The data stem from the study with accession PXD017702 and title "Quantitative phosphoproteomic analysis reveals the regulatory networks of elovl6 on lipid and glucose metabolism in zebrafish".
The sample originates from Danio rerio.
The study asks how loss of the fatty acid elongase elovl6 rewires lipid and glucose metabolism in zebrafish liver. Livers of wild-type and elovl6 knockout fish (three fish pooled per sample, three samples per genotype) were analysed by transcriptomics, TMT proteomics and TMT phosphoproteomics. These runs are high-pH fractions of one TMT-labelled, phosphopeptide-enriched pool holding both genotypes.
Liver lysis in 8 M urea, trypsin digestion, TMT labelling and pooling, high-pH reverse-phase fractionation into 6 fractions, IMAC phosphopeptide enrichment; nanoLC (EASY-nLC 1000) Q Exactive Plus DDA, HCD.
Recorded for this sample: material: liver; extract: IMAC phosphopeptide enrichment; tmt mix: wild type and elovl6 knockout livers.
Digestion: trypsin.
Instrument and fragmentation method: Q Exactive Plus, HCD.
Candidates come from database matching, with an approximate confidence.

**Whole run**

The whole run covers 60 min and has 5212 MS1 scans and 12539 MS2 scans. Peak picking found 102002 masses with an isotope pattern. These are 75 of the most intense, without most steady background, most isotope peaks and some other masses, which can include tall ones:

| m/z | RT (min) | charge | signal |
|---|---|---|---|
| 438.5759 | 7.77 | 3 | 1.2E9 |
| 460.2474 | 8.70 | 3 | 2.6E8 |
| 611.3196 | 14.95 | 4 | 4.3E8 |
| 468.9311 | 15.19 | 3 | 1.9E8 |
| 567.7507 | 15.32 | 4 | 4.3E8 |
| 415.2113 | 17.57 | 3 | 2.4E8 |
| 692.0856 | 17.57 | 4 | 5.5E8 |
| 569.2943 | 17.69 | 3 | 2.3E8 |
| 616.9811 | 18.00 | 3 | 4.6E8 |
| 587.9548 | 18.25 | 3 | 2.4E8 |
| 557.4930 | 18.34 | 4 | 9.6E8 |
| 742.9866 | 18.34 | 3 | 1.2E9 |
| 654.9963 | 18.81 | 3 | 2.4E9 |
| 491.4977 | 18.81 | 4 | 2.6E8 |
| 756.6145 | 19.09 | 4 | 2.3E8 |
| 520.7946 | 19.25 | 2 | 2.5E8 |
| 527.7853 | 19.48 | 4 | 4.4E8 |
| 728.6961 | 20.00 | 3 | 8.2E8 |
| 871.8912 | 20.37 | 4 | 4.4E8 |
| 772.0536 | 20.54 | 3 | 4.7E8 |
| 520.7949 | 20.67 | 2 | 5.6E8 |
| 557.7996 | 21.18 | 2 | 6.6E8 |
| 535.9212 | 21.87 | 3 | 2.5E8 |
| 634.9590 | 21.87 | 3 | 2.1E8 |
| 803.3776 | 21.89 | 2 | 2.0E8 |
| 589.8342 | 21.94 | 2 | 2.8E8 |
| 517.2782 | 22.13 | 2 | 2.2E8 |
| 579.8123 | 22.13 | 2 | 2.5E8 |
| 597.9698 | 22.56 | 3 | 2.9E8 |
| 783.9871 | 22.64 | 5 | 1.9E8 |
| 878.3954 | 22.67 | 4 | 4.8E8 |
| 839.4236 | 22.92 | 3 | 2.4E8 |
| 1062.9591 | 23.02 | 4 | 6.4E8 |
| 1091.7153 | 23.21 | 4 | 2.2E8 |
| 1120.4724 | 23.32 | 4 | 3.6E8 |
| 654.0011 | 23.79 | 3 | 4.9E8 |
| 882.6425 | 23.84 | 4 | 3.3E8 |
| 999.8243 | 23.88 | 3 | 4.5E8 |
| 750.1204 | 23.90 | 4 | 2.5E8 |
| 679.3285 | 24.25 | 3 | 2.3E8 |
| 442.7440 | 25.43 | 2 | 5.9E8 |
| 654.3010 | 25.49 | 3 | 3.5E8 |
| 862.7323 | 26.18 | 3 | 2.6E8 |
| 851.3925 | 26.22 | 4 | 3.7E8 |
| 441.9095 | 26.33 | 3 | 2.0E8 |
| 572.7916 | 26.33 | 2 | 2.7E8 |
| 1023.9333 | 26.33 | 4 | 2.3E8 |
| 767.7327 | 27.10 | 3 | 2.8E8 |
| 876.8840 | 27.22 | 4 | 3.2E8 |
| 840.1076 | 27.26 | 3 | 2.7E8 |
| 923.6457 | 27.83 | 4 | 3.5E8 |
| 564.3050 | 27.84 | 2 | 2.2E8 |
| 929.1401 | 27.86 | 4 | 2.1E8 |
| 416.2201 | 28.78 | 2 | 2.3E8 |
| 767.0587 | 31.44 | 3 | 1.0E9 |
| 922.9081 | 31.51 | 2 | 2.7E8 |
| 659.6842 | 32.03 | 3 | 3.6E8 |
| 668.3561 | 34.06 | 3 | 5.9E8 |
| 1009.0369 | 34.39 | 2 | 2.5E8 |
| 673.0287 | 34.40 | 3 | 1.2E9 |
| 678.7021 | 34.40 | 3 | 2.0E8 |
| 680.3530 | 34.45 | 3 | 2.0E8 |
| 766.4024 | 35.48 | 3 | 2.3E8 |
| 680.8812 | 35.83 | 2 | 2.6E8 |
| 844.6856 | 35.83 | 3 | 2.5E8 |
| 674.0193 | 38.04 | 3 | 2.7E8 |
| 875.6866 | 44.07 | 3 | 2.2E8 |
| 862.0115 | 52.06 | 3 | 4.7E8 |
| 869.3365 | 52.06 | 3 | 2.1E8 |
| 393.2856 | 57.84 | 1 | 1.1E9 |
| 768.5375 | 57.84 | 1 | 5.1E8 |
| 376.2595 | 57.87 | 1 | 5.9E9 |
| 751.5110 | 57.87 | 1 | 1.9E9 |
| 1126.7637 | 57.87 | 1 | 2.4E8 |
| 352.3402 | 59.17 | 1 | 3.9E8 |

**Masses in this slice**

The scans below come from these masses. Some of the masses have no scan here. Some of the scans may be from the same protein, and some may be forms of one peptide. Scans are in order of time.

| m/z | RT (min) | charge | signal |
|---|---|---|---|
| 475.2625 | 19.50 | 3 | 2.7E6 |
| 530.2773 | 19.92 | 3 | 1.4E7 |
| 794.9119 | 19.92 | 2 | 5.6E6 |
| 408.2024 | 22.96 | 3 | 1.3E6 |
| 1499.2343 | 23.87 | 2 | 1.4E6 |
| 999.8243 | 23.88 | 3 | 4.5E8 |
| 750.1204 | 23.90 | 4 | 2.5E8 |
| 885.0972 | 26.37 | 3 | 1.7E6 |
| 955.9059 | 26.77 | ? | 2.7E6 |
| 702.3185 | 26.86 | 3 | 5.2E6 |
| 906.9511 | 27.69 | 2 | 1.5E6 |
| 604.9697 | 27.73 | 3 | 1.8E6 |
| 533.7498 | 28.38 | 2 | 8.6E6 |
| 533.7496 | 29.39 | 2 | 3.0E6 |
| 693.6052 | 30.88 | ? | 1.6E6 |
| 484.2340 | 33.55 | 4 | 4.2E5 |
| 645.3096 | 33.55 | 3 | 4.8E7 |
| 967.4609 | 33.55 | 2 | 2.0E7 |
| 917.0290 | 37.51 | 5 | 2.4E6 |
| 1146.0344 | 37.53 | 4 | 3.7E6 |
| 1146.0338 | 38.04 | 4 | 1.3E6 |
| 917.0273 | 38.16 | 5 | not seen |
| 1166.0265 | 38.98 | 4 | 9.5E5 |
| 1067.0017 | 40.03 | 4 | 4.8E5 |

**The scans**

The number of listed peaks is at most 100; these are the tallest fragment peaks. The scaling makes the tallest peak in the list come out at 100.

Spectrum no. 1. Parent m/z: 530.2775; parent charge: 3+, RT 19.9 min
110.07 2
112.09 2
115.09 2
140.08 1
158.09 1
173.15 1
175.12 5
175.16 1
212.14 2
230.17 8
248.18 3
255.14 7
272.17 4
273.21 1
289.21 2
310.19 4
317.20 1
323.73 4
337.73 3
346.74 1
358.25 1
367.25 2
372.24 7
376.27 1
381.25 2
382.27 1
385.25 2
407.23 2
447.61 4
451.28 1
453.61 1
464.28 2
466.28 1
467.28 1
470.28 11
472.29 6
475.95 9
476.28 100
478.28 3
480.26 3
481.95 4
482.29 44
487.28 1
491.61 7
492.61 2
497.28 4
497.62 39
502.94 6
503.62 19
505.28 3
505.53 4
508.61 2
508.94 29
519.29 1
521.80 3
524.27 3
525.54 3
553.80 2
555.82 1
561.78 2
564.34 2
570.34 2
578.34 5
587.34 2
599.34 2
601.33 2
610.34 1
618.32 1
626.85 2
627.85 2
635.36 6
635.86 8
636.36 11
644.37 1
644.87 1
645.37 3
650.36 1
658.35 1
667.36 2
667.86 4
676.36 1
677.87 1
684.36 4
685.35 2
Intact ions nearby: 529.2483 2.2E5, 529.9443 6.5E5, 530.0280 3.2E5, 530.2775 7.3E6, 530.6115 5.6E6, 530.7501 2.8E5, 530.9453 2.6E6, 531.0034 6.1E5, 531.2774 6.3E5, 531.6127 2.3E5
Proposed peptide: (+229.16)-SK(+229.16)S(+79.97)M(+15.99)ESLPR, probability 95%
Source protein: LIM domain-containing protein isoform X1 (LOC556668, A0A8M3ANJ7)
Peak labels:
Imm-R-NH3: 112.09
y1-NH3: 158.09
y1: 175.12
cleaved tag: 230.17
y2-NH3: 255.14
y2: 272.17
a1: 289.21
b1: 317.20
b2(2+): 337.73
b3-H3PO4(2+): 372.24
y3: 385.25
y4: 472.29
precursor-H3PO4(3+): 497.62
precursor-CH4SO(3+): 508.94
precursor-H2O(3+): 524.27
b6-H3PO4(2+): 553.80
y5: 601.33
b7-H3PO4(2+): 610.34
y6-CH4SO: 684.36

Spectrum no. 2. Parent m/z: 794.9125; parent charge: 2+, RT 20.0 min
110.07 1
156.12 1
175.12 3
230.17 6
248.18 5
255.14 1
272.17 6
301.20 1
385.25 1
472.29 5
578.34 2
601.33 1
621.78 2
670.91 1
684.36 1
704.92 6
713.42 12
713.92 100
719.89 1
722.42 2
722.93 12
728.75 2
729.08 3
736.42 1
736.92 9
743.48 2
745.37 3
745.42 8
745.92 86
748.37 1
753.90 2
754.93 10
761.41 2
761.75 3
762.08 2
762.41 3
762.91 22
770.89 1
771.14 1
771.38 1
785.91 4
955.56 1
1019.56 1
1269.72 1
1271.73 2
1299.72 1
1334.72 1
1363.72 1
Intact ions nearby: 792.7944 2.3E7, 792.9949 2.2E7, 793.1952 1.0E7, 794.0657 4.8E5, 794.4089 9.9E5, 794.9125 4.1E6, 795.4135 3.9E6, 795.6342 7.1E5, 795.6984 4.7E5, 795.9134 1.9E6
The same neutral mass as scan 1, at another charge and at about the same time. A modification may sit on another residue here, which would move the fragments between the two sites. Recurring here: scan 1's y1, y2, y3, y4 and y5.
Proposed peptide: (+229.16)-S(+79.97)K(+229.16)SM(+15.99)ESLPR, probability 65% / (+229.16)-SK(+229.16)S(+79.97)M(+15.99)ESLPR, probability 35%
Source protein: LIM domain-containing protein isoform X1 (LOC556668, A0A8M3ANJ7)
Peak labels (top candidate):
y1: 175.12
cleaved tag: 230.17
y2-NH3: 255.14
y2: 272.17
y3: 385.25
y4: 472.29
y5: 601.33
y6-CH4SO: 684.36
b2-H2O: 736.42
b3-H3PO4: 743.48
precursor-H3PO4(2+): 745.92
y6: 748.37
precursor-CH4SO(2+): 762.91
precursor-H2O(2+): 785.91
b5-H3PO4: 1019.56

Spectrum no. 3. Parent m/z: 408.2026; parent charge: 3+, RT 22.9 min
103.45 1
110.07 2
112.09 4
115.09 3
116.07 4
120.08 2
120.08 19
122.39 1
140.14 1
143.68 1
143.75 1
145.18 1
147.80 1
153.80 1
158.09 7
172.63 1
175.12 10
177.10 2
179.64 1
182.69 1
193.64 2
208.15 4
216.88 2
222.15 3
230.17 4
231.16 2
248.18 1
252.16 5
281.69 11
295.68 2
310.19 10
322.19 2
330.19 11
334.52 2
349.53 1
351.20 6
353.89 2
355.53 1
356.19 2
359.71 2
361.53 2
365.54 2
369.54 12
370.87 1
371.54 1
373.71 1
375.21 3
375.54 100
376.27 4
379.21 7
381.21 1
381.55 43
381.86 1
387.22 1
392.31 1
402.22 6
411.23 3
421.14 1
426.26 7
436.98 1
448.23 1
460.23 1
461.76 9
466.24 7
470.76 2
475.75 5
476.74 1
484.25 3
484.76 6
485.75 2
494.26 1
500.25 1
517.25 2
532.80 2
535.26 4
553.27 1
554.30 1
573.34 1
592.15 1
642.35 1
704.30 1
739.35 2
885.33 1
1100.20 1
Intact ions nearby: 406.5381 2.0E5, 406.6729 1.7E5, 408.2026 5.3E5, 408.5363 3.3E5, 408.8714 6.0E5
Proposed peptide: (+229.16)-RGFS(+79.97)SGFR, probability 98%
Source protein: Eukaryotic translation initiation factor 4B (eif4bb, F1Q8G3)
Peak labels:
Imm-R-NH3: 112.09
Imm-F: 120.08
y1-NH3: 158.09
y1: 175.12
b1(2+): 193.64
b2(2+): 222.15
cleaved tag: 230.17
b3(2+): 295.68
y2: 322.19
b4-H3PO4(2+): 330.19
b5-H3PO4(2+): 373.71
precursor-H3PO4(3+): 375.54
y3: 379.21
b6-H3PO4(2+): 402.22
b2-NH3: 426.26
y4-H2O: 448.23
y4: 466.24
b7-H3PO4(2+): 475.75
y5-H3PO4: 535.26
b3-NH3: 573.34
b4-H2O: 739.35

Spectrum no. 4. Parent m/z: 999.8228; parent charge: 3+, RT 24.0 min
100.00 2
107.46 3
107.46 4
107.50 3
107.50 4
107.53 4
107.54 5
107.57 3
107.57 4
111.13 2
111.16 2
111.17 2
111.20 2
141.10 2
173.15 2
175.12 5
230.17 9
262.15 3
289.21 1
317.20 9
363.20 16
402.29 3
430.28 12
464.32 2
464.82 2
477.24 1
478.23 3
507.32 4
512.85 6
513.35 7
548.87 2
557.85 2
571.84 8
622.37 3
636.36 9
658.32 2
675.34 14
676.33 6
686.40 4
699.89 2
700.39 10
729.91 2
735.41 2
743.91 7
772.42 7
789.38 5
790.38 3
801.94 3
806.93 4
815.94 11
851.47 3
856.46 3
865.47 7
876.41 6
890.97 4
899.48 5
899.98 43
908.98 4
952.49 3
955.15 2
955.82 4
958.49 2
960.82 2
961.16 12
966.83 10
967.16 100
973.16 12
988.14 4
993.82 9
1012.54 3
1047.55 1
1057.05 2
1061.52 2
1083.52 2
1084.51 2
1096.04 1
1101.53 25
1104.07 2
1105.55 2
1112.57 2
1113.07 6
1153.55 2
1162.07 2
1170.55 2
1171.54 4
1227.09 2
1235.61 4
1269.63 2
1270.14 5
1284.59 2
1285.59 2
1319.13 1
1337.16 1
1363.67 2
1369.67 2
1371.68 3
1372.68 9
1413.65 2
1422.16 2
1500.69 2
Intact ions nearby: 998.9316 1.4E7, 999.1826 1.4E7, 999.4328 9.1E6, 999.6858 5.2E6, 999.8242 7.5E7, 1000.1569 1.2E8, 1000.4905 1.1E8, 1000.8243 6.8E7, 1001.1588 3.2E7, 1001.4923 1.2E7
Proposed peptide: (+229.16)-SIPK(+229.16)EEEQSGSVS(+79.97)PQSNPTNTSR, probability 98%
Source protein: Eukaryotic translation initiation factor 4B (eif4bb, F1Q8G3)
Peak labels:
y1: 175.12
cleaved tag: 230.17
y2: 262.15
a1: 289.21
b1: 317.20
y3: 363.20
a2: 402.29
b2: 430.28
y4: 477.24
b5(2+): 507.32
b6(2+): 571.84
b7(2+): 636.36
y6-NH3: 658.32
y6: 675.34
b8(2+): 700.39
b9(2+): 743.91
b10(2+): 772.42
y7: 789.38
b11-H2O(2+): 806.93
b11(2+): 815.94
b12-H2O(2+): 856.46
b12(2+): 865.47
y8: 876.41
b13-H3PO4(2+): 899.98
precursor-H3PO4(3+): 967.16
precursor-H2O(3+): 993.82
b15-H3PO4(2+): 1012.54
b15(2+): 1061.52
y10-H2O: 1083.52
y10-NH3: 1084.51
b16-H2O(2+): 1096.04
y10: 1101.53
b17-H3PO4(2+): 1113.07
b17-NH3(2+): 1153.55
y11-H3PO4: 1170.55
y21-H3PO4(2+): 1235.61
y12-H3PO4: 1269.63
y21(2+): 1284.59
y15-H3PO4: 1500.69

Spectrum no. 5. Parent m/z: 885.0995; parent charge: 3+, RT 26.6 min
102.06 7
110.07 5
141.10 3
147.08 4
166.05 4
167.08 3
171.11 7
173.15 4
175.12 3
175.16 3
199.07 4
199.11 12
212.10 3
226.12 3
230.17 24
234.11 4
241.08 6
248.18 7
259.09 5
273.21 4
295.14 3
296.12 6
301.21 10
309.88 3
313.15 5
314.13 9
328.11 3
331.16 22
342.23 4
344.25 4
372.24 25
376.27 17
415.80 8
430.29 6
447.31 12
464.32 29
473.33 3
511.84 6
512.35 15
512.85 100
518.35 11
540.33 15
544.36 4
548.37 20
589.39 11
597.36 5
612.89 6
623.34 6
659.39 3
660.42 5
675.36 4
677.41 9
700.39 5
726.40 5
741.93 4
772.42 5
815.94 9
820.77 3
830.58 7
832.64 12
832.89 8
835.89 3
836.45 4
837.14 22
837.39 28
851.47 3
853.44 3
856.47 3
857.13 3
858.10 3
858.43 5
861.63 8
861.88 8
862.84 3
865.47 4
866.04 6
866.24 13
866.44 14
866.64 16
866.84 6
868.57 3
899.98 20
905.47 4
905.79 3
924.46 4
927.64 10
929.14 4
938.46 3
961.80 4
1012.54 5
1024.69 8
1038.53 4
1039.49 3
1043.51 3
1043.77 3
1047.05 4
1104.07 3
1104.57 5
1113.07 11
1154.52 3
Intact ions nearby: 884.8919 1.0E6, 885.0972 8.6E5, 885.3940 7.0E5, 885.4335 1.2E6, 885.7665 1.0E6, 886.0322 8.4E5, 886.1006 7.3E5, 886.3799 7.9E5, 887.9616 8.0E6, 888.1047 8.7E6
Against scan 4, the neutral mass is about 344.17 Da lighter. Shared peaks include that scan's b2, b8(2+), b10(2+), b11(2+) and b12(2+).
Proposed peptide: (+229.16)-SIPK(+229.16)EEEQSGSVS(+79.97)PQSNPTN, probability 85%
Source protein: Eukaryotic translation initiation factor 4B (eif4bb, F1Q8G3)
Peak labels:
Imm-E: 102.06
cleaved tag: 230.17
y2: 234.11
y3-H2O: 313.15
y3-NH3: 314.13
y3: 331.16
b2: 430.29
b8(2+): 700.39
b10(2+): 772.42
b11(2+): 815.94
b12-H2O(2+): 856.47
b12(2+): 865.47
b13-H3PO4(2+): 899.98
b15-H3PO4(2+): 1012.54
b17-H3PO4(2+): 1113.07

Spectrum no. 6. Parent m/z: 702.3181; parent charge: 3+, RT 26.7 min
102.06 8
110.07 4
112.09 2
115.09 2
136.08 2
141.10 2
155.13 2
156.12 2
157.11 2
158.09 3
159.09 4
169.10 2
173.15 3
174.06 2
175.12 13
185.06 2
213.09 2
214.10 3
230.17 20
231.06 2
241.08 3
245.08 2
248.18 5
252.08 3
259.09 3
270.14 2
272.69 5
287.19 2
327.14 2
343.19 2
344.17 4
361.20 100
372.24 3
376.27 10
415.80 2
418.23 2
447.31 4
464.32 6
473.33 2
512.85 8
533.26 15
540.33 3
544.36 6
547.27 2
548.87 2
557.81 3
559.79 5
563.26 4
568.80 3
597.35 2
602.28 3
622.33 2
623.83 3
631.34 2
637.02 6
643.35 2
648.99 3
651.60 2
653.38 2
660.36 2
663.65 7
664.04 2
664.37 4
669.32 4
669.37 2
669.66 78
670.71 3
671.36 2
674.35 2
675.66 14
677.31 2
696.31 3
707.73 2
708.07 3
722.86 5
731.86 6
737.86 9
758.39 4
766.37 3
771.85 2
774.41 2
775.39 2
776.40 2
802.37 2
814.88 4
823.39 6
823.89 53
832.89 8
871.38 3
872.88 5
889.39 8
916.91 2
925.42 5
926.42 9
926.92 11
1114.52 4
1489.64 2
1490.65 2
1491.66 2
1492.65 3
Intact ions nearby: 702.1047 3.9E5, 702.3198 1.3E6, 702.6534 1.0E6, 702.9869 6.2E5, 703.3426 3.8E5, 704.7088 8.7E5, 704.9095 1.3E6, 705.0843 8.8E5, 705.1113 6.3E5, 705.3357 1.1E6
Proposed peptide: (+229.16)-GMDSGPDK(+229.16)T(+79.97)DSDWR, probability 85% / (+229.16)-GMDSGPDK(+229.16)TDS(+79.97)DWR, probability 10%
Source protein: Eukaryotic translation initiation factor 4B (eif4bb, F1Q8G3)
Peak labels (top candidate):
Imm-R-NH3: 112.09
y1-H2O: 157.11
y1-NH3: 158.09
Imm-W: 159.09
y1: 175.12
int(PD): 213.09
cleaved tag: 230.17
b1: 287.19
y2-H2O: 343.19
y2-NH3: 344.17
y2: 361.20
b2: 418.23
b3: 533.26
y7-H3PO4(2+): 559.79
y4: 563.26
b4-H2O: 602.28
b8(2+): 623.83
precursor-H3PO4(3+): 669.66
b5: 677.31
precursor-H2O(3+): 696.31
b10-H3PO4(2+): 722.86
y11-H3PO4(2+): 737.86
b11-H3PO4(2+): 766.37
b10(2+): 771.85
b12-H3PO4(2+): 823.89
b7-H2O: 871.38
b12(2+): 872.88
b7: 889.39

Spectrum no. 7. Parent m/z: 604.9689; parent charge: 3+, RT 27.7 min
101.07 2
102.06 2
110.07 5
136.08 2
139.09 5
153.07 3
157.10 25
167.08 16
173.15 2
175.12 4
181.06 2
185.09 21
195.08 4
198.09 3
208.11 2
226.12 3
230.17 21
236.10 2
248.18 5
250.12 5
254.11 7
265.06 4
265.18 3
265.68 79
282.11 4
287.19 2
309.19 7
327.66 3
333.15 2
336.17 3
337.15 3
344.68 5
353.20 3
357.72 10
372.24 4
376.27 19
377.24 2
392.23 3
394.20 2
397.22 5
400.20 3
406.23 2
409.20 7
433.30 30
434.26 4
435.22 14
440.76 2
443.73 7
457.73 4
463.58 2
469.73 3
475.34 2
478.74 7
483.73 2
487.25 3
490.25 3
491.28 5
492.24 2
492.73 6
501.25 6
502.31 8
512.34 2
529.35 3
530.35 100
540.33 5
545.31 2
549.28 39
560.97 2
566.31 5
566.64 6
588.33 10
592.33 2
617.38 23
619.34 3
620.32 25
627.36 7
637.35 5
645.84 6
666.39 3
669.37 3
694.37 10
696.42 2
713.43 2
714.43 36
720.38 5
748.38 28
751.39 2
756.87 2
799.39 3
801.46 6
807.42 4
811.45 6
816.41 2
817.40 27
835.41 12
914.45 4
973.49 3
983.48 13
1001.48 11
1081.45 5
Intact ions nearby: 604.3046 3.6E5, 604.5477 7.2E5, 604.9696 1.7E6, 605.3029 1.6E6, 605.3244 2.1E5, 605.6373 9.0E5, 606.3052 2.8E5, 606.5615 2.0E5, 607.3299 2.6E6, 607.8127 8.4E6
Proposed peptide: (+229.16)-GFDAQS(+79.97)PSPSPGK(+229.16), probability 90% / (+229.16)-GFDAQSPS(+79.97)PSPGK(+229.16), probability 10%
Source protein: Zinc finger protein 609b isoform X1 (znf609b, A0AB32TZM6)
Peak labels (top candidate):
Imm-Q: 101.07
int(PS-CO): 157.10
int(PS-H2O): 167.08
int(PS): 185.09
cleaved tag: 230.17
int(S(+79.97)P): 265.06
y3(2+): 265.68
b1: 287.19
y4(2+): 309.19
y5(2+): 357.72
y1: 376.27
y6-H2O(2+): 392.23
y2: 433.30
b2: 434.26
y7-H2O(2+): 440.76
y3-H2O: 512.34
y3: 530.35
b3: 549.28
a4: 592.33
y4: 617.38
b4: 620.32
y5-H2O: 696.42
y5: 714.43
a5: 720.38
b5: 748.38
y6: 801.46
b6-H3PO4: 817.40
b7-H3PO4: 914.45
b8-H3PO4: 1001.48
b8-H2O: 1081.45

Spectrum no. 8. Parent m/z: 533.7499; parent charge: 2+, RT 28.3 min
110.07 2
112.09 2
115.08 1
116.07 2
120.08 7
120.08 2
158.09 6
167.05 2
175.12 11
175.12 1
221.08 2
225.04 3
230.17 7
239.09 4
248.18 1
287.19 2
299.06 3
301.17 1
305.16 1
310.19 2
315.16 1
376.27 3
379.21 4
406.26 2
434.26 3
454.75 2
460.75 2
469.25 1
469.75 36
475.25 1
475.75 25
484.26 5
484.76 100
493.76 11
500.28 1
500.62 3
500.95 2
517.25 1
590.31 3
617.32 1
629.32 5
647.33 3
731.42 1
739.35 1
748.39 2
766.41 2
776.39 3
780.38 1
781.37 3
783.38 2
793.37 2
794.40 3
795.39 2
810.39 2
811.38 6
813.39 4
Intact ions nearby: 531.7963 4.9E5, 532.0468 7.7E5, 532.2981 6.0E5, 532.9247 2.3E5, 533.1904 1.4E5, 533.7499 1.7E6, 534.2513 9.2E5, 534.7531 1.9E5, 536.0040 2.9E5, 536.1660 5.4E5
Proposed peptide: (+229.16)-GFSS(+79.97)GFR, probability 25% / (+229.16)-GFS(+79.97)SGFR, probability 15%
Source protein: Eukaryotic translation initiation factor 4B (eif4bb, F1Q8G3), if the peptide is right
Peak labels (top candidate):
Imm-R-NH3: 112.09
Imm-F: 120.08
y1-NH3: 158.09
y1: 175.12
cleaved tag: 230.17
b1: 287.19
y2-NH3: 305.16
y3: 379.21
a2: 406.26
b2: 434.26
precursor-H3PO4(2+): 484.76
b4-H3PO4: 590.31
b5-H3PO4: 647.33
b6-H3PO4: 794.40

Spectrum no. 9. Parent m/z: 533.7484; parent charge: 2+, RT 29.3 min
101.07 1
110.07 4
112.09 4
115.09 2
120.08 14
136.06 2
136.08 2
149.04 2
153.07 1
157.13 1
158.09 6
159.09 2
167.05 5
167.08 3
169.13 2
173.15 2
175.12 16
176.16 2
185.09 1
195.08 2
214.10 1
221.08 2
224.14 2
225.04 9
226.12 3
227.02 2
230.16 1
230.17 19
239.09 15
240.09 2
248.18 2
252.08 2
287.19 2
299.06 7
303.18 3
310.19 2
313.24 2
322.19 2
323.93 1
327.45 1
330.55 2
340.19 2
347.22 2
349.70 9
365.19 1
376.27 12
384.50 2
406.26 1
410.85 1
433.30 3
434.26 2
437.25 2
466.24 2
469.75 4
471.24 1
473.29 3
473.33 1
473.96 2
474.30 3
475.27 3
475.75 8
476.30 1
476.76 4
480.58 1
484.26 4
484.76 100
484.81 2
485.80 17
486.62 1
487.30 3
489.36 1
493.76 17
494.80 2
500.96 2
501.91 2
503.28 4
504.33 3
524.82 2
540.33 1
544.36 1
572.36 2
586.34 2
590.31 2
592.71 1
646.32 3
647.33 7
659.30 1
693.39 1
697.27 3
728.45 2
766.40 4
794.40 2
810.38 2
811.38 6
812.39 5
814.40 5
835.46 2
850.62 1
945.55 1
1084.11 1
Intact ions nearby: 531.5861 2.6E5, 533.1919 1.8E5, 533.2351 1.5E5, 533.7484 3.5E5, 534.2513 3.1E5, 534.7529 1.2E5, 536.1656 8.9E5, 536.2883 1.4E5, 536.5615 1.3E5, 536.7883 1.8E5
Relative to scan 3, this peptide measures about 156.10 Da lighter. The peaks in common include scan 3's y1, y2 and y4.
Proposed peptide: (+229.16)-GFS(+79.97)SGFR, probability 80%
Source protein: Eukaryotic translation initiation factor 4B (eif4bb, F1Q8G3), if the peptide is right
Peak labels:
Imm-R-NH3: 112.09
Imm-F: 120.08
y1-NH3: 158.09
y1: 175.12
cleaved tag: 230.17
b1: 287.19
y2: 322.19
a2: 406.26
b2: 434.26
y4: 466.24
precursor-H3PO4(2+): 484.76
b3-H3PO4: 503.28
b4-H3PO4: 590.31
b5-H3PO4: 647.33
b6-H3PO4: 794.40

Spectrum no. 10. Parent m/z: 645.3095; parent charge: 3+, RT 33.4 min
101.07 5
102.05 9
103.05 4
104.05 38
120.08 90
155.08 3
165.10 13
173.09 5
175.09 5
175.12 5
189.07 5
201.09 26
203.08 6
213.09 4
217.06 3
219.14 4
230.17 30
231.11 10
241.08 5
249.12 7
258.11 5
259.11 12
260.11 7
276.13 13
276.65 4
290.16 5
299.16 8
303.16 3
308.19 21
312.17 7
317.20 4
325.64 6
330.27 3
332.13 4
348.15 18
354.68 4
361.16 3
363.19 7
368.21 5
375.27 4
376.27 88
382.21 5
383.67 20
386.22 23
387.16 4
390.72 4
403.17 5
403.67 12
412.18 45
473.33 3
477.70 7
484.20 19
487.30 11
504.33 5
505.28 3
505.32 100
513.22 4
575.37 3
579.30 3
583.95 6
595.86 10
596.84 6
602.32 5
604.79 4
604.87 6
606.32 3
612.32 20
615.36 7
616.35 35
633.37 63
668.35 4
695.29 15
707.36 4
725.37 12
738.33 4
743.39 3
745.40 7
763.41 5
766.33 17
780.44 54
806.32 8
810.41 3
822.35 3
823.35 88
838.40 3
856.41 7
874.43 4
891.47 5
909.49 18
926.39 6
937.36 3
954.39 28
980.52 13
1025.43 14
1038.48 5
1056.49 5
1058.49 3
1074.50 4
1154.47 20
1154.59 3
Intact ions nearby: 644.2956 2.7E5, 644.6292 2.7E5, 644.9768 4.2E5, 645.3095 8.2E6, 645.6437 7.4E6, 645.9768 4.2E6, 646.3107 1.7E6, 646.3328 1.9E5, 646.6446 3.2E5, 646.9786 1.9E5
Proposed peptide: (+229.16)-SS(+79.97)PNAGMAEFQEK(+229.16), probability 95%
Source protein: UTP--glucose-1-phosphate uridylyltransferase (ugp2a, A0A8M2B230)
Peak labels:
Imm-Q: 101.07
Imm-E: 102.05
Imm-M: 104.05
Imm-F: 120.08
int(AE-CO): 173.09
int(MA-CO): 175.09
int(GM): 189.07
int(AE): 201.09
int(MA): 203.08
cleaved tag: 230.17
int(QE): 258.11
int(AGM): 260.11
int(FQ): 276.13
y3-H2O(2+): 308.19
b1: 317.20
int(MAE): 332.13
y1: 376.27
y4-NH3(2+): 382.21
b2-H3PO4: 386.22
y4(2+): 390.72
b2: 484.20
y2-H2O: 487.30
y2: 505.32
y3-H2O: 615.36
y3-NH3: 616.35
y3: 633.37
b5-H3PO4: 668.35
b4: 695.29
b6-H3PO4: 725.37
a5: 738.33
y4-NH3: 763.41
b5: 766.33
y4: 780.44
b6-NH3: 806.32
b6: 823.35
b7-H3PO4: 856.41
y5-H2O: 891.47
y5: 909.49
a7: 926.39
b7-NH3: 937.36
b7: 954.39
y6: 980.52
b8: 1025.43
b9-H3PO4: 1056.49
b9: 1154.47

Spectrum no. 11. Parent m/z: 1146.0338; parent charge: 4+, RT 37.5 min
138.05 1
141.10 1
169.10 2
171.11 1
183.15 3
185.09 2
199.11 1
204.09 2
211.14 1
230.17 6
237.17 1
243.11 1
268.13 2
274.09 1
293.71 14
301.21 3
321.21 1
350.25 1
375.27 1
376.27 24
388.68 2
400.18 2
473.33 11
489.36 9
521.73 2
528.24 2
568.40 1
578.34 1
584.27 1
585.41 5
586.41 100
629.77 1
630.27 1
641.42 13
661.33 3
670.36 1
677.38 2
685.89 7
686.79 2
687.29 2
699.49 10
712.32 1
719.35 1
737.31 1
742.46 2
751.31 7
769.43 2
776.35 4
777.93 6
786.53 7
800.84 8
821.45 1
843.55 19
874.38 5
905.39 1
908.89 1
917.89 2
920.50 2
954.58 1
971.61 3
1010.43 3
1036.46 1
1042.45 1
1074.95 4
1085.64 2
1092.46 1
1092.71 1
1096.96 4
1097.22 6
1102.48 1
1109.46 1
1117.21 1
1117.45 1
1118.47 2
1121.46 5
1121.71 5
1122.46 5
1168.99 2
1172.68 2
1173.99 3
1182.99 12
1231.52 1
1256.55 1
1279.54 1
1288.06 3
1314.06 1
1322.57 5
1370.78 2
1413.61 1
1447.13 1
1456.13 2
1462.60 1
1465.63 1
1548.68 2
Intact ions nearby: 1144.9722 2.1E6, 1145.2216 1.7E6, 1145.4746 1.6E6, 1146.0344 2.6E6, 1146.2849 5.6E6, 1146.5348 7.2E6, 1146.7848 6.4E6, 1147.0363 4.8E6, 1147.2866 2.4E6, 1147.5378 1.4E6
Proposed peptide: (+229.16)-C(+57.02)RDDEHSENEVFSGQESEPIS(+79.97)PTSPSPTSNQGSLPLK(+229.16), probability 90%
Source protein: Eukaryotic translation initiation factor 4B (eif4bb, F1Q8G3)
Peak labels:
int(PT-CO): 171.11
int(PI-CO): 183.15
int(SP): 185.09
int(PT): 199.11
int(PI): 211.14
cleaved tag: 230.17
int(NQ): 243.11
y3(2+): 293.71
y4(2+): 350.25
y1: 376.27
b4(2+): 388.68
int(PTSN): 400.18
y2: 489.36
b6(2+): 521.73
int(PTSNQ): 528.24
y3-H2O: 568.40
int(PSPTSN): 584.27
y3: 586.41
b8(2+): 629.77
b8(2+) iso1: 630.27
b3: 661.33
y11-NH3(2+): 677.38
y11(2+): 685.89
b9(2+): 686.79
b9(2+) iso1: 687.29
y4: 699.49
b10(2+): 751.31
y13-NH3(2+): 769.43
b4: 776.35
y13(2+): 777.93
y5: 786.53
b11(2+): 800.84
y14(2+): 821.45
y6: 843.55
b12(2+): 874.38
b5: 905.39
b13-H2O(2+): 908.89
b13(2+): 917.89
y16(2+): 920.50
y7-NH3: 954.58
y7: 971.61
b15(2+): 1010.43
b6: 1042.45
b16(2+): 1074.95
y8: 1085.64
b17-H2O(2+): 1109.46
b17(2+): 1118.47
y9: 1172.68
b18-H2O(2+): 1173.99
b18(2+): 1182.99
b19(2+): 1231.52
b20-NH3(2+): 1279.54
b20(2+): 1288.06
b21-H3PO4(2+): 1322.57
y11: 1370.78

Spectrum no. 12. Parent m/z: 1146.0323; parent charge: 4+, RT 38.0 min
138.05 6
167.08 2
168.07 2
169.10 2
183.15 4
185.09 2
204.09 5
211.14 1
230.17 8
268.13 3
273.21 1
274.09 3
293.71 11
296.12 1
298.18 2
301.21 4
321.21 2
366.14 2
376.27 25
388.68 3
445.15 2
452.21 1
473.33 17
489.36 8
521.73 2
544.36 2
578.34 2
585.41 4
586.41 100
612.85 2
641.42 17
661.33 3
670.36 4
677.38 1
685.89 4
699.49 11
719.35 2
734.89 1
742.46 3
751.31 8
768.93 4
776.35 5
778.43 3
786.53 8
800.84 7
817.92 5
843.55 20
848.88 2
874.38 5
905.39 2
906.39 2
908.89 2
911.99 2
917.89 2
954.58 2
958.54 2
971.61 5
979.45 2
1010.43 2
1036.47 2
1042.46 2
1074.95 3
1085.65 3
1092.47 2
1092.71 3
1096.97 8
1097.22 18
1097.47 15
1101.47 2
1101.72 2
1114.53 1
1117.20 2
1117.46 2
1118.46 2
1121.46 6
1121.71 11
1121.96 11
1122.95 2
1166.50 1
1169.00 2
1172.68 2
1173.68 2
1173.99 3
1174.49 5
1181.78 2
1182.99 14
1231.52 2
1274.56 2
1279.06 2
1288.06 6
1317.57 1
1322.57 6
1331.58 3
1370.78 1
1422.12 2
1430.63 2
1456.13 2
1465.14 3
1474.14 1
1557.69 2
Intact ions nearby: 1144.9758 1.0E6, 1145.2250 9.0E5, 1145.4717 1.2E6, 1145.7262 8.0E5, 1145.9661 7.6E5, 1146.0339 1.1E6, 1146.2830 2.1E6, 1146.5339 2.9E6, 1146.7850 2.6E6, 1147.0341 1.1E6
Same precursor as scan 11. A modification may sit on another residue here, which would move the fragments between the two sites. Shared peaks include that scan's y4, y5, y6, y7, y8, y9, y11 and y11(2+).
Proposed peptide: (+229.16)-C(+57.02)RDDEHSENEVFSGQESEPISPTSPS(+79.97)PTSNQGSLPLK(+229.16), probability 90%
Source protein: Eukaryotic translation initiation factor 4B (eif4bb, F1Q8G3)
Peak labels:
int(SP-H2O): 167.08
int(PI-CO): 183.15
int(SP): 185.09
int(PI): 211.14
cleaved tag: 230.17
y3(2+): 293.71
int(PIS): 298.18
y1: 376.27
b4(2+): 388.68
y2: 489.36
b6(2+): 521.73
y3: 586.41
b3: 661.33
y11-NH3(2+): 677.38
y11(2+): 685.89
y4: 699.49
b10(2+): 751.31
y13-H3PO4(2+): 768.93
b4: 776.35
y5: 786.53
b11(2+): 800.84
y13(2+): 817.92
y6: 843.55
b12(2+): 874.38
b5: 905.39
b5 iso1: 906.39
b13-H2O(2+): 908.89
b13(2+): 917.89
y7-NH3: 954.58
y7: 971.61
b15(2+): 1010.43
b6: 1042.46
b16(2+): 1074.95
y8: 1085.65
y9: 1172.68
y9 iso1: 1173.68
b18-H2O(2+): 1173.99
b18-NH3(2+): 1174.49
b18(2+): 1182.99
b19(2+): 1231.52
b20-H2O(2+): 1279.06
b20(2+): 1288.06
b21-H2O(2+): 1322.57
b21(2+): 1331.58
y11: 1370.78
b23-NH3(2+): 1422.12
b23(2+): 1430.63
b24-H2O(2+): 1465.14
b24(2+): 1474.14

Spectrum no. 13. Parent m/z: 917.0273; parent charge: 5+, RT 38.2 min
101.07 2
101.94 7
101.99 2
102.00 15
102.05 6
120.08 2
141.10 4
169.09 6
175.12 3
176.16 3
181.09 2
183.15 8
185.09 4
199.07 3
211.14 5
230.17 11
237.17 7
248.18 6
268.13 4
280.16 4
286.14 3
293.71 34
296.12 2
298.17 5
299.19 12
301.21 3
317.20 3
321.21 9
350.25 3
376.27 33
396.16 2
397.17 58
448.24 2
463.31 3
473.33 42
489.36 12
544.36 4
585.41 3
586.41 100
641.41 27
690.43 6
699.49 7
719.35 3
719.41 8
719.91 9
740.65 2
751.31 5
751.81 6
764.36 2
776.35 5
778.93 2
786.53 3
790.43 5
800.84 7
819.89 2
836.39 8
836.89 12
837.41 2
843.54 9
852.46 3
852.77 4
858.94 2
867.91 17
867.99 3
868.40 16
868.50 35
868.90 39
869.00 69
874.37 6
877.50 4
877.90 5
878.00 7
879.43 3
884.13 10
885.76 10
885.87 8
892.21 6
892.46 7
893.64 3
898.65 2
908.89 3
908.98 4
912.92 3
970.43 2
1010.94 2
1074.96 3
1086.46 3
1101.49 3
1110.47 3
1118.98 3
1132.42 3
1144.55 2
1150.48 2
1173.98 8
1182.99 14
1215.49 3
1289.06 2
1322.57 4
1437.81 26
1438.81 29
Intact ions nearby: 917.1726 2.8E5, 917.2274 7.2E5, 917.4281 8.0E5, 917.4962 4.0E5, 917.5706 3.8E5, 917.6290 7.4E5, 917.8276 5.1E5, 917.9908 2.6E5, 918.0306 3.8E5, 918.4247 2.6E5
Proposed peptide: (+229.16)-C(+57.02)RDDEHSENEVFSGQESEPIS(+79.97)PTSPSPTSNQGSLPLK(+229.16), probability 45% / (+229.16)-C(+57.02)RDDEHSENEVFSGQESEPISPTS(+79.97)PSPTSNQGSLPLK(+229.16), probability 10% / (+229.16)-C(+57.02)RDDEHSENEVFSGQESEPISPTSPS(+79.97)PTSNQGSLPLK(+229.16), probability 10% / (+229.16)-C(+57.02)RDDEHSENEVFS(+79.97)GQESEPISPTSPSPTSNQGSLPLK(+229.16), probability 10%
Source protein: Eukaryotic translation initiation factor 4B (eif4bb, F1Q8G3), if the peptide is right
Peak labels (top candidate):
Imm-Q: 101.07
Imm-E: 102.05
Imm-F: 120.08
cleaved tag: 230.17
int(PTS-H2O): 268.13
int(SLP-H2O): 280.16
int(PTS): 286.14
y3(2+): 293.71
int(SLP): 298.17
y4(2+): 350.25
y1: 376.27
y2: 489.36
y3: 586.41
y4: 699.49
b10(2+): 751.31
b10(2+) iso1: 751.81
b4: 776.35
y5: 786.53
b11(2+): 800.84
y6: 843.54
b12(2+): 874.37
b13-H2O(2+): 908.89
b16(2+): 1074.96
b18-H2O(2+): 1173.98
b18(2+): 1182.99
b21-H3PO4(2+): 1322.57

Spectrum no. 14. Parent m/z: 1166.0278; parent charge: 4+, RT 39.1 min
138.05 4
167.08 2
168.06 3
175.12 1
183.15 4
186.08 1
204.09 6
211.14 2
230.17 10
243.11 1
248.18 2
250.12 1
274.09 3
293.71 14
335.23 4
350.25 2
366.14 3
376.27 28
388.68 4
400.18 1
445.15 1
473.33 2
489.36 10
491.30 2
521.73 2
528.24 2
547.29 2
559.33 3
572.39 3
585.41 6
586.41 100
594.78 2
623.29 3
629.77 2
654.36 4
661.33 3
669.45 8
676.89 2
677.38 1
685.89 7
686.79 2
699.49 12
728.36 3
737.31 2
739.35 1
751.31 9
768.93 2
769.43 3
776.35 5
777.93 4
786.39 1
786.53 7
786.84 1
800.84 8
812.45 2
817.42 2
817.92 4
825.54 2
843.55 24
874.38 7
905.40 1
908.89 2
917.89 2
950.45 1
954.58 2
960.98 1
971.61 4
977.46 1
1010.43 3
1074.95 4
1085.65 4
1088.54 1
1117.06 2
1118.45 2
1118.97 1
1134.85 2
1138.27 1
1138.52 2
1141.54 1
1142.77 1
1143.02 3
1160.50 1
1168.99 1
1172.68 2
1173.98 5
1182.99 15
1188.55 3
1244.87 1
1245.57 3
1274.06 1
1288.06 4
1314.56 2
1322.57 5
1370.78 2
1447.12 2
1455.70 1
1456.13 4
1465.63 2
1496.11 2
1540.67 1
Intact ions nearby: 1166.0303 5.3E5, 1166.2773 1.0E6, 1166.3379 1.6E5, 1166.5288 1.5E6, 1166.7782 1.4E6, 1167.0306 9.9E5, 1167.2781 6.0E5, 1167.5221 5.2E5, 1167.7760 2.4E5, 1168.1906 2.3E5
Against scan 11, the neutral mass is about 79.98 Da heavier. Recurring here: that scan's y4(2+), y5, y6, y7, y8, y9, y11 and y11(2+). Moved by the same mass, divided by the ion's charge: that scan's y13(2+) to 817.92.
Proposed peptide: (+229.16)-C(+57.02)RDDEHSENEVFSGQESEPIS(+79.97)PTSPS(+79.97)PTSNQGSLPLK(+229.16), probability 60% / (+229.16)-C(+57.02)RDDEHSENEVFSGQESEPIS(+79.97)PTS(+79.97)PSPTSNQGSLPLK(+229.16), probability 15% / (+229.16)-C(+57.02)RDDEHSENEVFSGQESEPISPTS(+79.97)PS(+79.97)PTSNQGSLPLK(+229.16), probability 10%
Source protein: Eukaryotic translation initiation factor 4B (eif4bb, F1Q8G3)
Peak labels (top candidate):
int(PI-CO): 183.15
int(PI): 211.14
cleaved tag: 230.17
int(NQ): 243.11
y3(2+): 293.71
y4(2+): 350.25
y1: 376.27
b4(2+): 388.68
int(PTSN): 400.18
y2: 489.36
b6(2+): 521.73
int(PTSNQ): 528.24
y3: 586.41
b8(2+): 629.77
b3: 661.33
y11-H2O(2+): 676.89
y11-NH3(2+): 677.38
y11(2+): 685.89
b9(2+): 686.79
y4: 699.49
b10(2+): 751.31
y13-H3PO4(2+): 768.93
y13-H3PO4(2+) iso1: 769.43
b4: 776.35
y5: 786.53
b11(2+): 800.84
y14-H3PO4(2+): 812.45
y13(2+): 817.92
y6-H2O: 825.54
y6: 843.55
b12(2+): 874.38
b5: 905.40
b13-H2O(2+): 908.89
b13(2+): 917.89
y7-NH3: 954.58
y7: 971.61
b15(2+): 1010.43
b16(2+): 1074.95
y8: 1085.65
precursor-H3PO4(4+): 1141.54
y9: 1172.68
b18-H2O(2+): 1173.98
b18(2+): 1182.99
b20(2+): 1288.06
b21-H3PO4(2+): 1322.57
y11: 1370.78

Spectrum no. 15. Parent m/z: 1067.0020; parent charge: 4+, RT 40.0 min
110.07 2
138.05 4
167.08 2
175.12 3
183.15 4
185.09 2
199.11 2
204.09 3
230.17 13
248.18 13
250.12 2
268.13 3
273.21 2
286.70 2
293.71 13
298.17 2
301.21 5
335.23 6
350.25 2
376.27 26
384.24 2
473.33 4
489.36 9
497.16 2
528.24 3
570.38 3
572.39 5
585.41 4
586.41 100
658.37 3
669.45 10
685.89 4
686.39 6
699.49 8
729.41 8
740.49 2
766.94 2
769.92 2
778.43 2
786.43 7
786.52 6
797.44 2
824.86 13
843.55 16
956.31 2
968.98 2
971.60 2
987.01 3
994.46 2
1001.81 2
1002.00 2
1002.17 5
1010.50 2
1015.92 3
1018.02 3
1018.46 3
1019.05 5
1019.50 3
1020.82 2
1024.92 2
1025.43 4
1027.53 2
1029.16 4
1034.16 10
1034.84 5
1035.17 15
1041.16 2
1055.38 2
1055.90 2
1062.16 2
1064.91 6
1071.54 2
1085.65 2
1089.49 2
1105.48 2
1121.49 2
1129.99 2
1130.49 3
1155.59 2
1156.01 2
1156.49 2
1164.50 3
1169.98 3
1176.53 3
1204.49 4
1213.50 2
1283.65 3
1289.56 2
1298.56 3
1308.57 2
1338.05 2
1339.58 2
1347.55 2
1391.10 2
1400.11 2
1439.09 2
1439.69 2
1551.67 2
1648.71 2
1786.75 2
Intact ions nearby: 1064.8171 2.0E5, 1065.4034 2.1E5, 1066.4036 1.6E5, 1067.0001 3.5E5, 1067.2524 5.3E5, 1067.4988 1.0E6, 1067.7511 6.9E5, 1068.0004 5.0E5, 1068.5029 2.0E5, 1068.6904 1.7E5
Proposed peptide: (+229.16)-DDEHSENEVFS(+79.97)GQESEPISPTSPSPTSNQGSLPLK(+229.16), probability 35% / (+229.16)-DDEHSENEVFSGQES(+79.97)EPISPTSPSPTSNQGSLPLK(+229.16), probability 25% / (+229.16)-DDEHS(+79.97)ENEVFSGQESEPISPTSPSPTSNQGSLPLK(+229.16), probability 15% / (+229.16)-DDEHSENEVFSGQESEPIS(+79.97)PTSPSPTSNQGSLPLK(+229.16), probability 10%
Source protein: Eukaryotic translation initiation factor 4B (eif4bb, F1Q8G3)
Peak labels (top candidate):
Imm-H: 110.07
int(SP-H2O): 167.08
int(SP): 185.09
int(PT): 199.11
cleaved tag: 230.17
y3(2+): 293.71
int(PIS): 298.17
y4(2+): 350.25
y1: 376.27
y2: 489.36
int(PTSNQ): 528.24
y3: 586.41
y11(2+): 685.89
y11(2+) iso1: 686.39
y4: 699.49
y12(2+): 729.41
y5: 786.52
y6: 843.55
y7: 971.60
b16-H3PO4(2+): 1015.92
b16-H2O(2+): 1055.90
b16(2+): 1064.91
y8: 1085.65
b19-H3PO4(2+): 1164.50
b18(2+): 1169.98
b19-H2O(2+): 1204.49
b19(2+): 1213.50
b22-NH3(2+): 1347.55
b24-H2O(2+): 1439.09

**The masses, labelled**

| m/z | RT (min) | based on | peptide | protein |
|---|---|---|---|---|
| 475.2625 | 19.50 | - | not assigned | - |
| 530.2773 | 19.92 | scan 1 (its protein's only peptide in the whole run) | (+229.16)-SK(+229.16)S(+79.97)M(+15.99)ESLPR | LIM domain-containing protein isoform X1 (A0A8M3ANJ7) (rests on one peptide) |
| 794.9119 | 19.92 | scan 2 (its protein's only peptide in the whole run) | (+229.16)-S(+79.97)K(+229.16)SM(+15.99)ESLPR (site uncertain) | LIM domain-containing protein isoform X1 (A0A8M3ANJ7) (rests on one peptide) |
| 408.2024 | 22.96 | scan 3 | (+229.16)-RGFS(+79.97)SGFR | eif4bb |
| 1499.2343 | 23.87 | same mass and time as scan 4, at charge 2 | (+229.16)-SIPK(+229.16)EEEQSGSVS(+79.97)PQSNPTNTSR | eif4bb |
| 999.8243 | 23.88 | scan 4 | (+229.16)-SIPK(+229.16)EEEQSGSVS(+79.97)PQSNPTNTSR | eif4bb |
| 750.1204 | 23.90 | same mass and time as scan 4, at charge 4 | (+229.16)-SIPK(+229.16)EEEQSGSVS(+79.97)PQSNPTNTSR | eif4bb |
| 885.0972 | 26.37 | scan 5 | (+229.16)-SIPK(+229.16)EEEQSGSVS(+79.97)PQSNPTN | eif4bb |
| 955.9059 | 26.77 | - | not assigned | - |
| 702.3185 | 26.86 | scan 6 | (+229.16)-GMDSGPDK(+229.16)T(+79.97)DSDWR (site uncertain) | eif4bb |
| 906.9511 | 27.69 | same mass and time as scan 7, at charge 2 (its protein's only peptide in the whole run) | (+229.16)-GFDAQS(+79.97)PSPSPGK(+229.16) (site uncertain) | znf609b (rests on one peptide) |
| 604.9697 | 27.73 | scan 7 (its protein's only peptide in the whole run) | (+229.16)-GFDAQS(+79.97)PSPSPGK(+229.16) (site uncertain) | znf609b (rests on one peptide) |
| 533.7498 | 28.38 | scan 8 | (+229.16)-GFSS(+79.97)GFR (only a guess) | eif4bb, if the peptide is right |
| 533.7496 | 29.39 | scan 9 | (+229.16)-GFS(+79.97)SGFR (uncertain) | eif4bb, if the peptide is right |
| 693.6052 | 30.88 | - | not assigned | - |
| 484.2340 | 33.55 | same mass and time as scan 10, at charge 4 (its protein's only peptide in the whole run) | (+229.16)-SS(+79.97)PNAGMAEFQEK(+229.16) | ugp2a (rests on one peptide) |
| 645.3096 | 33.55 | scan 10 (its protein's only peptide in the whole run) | (+229.16)-SS(+79.97)PNAGMAEFQEK(+229.16) | ugp2a (rests on one peptide) |
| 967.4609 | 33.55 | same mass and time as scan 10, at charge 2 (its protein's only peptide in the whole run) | (+229.16)-SS(+79.97)PNAGMAEFQEK(+229.16) | ugp2a (rests on one peptide) |
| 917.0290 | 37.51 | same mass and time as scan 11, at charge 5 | (+229.16)-C(+57.02)RDDEHSENEVFSGQESEPIS(+79.97)PTSPSPTSNQGSLPLK(+229.16) | eif4bb |
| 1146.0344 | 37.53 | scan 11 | (+229.16)-C(+57.02)RDDEHSENEVFSGQESEPIS(+79.97)PTSPSPTSNQGSLPLK(+229.16) | eif4bb |
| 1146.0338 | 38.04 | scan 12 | (+229.16)-C(+57.02)RDDEHSENEVFSGQESEPISPTSPS(+79.97)PTSNQGSLPLK(+229.16) | eif4bb |
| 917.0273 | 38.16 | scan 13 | (+229.16)-C(+57.02)RDDEHSENEVFSGQESEPIS(+79.97)PTSPSPTSNQGSLPLK(+229.16) (only a guess) | eif4bb, if the peptide is right |
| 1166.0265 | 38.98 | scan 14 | (+229.16)-C(+57.02)RDDEHSENEVFSGQESEPIS(+79.97)PTSPS(+79.97)PTSNQGSLPLK(+229.16) (site uncertain) | eif4bb |
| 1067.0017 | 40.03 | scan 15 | (+229.16)-DDEHSENEVFS(+79.97)GQESEPISPTSPSPTSNQGSLPLK(+229.16) (site uncertain) | eif4bb |

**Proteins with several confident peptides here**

- Scans 3, 4, 5, 6, 11, 12, 14 and 15: 6 peptides of Eukaryotic translation initiation factor 4B (eif4bb, F1Q8G3). These scans cover residues 196-209, 294-301, 341-363 and 441-477 of its 632 residues. Scans 8, 9 and 13 may belong here too.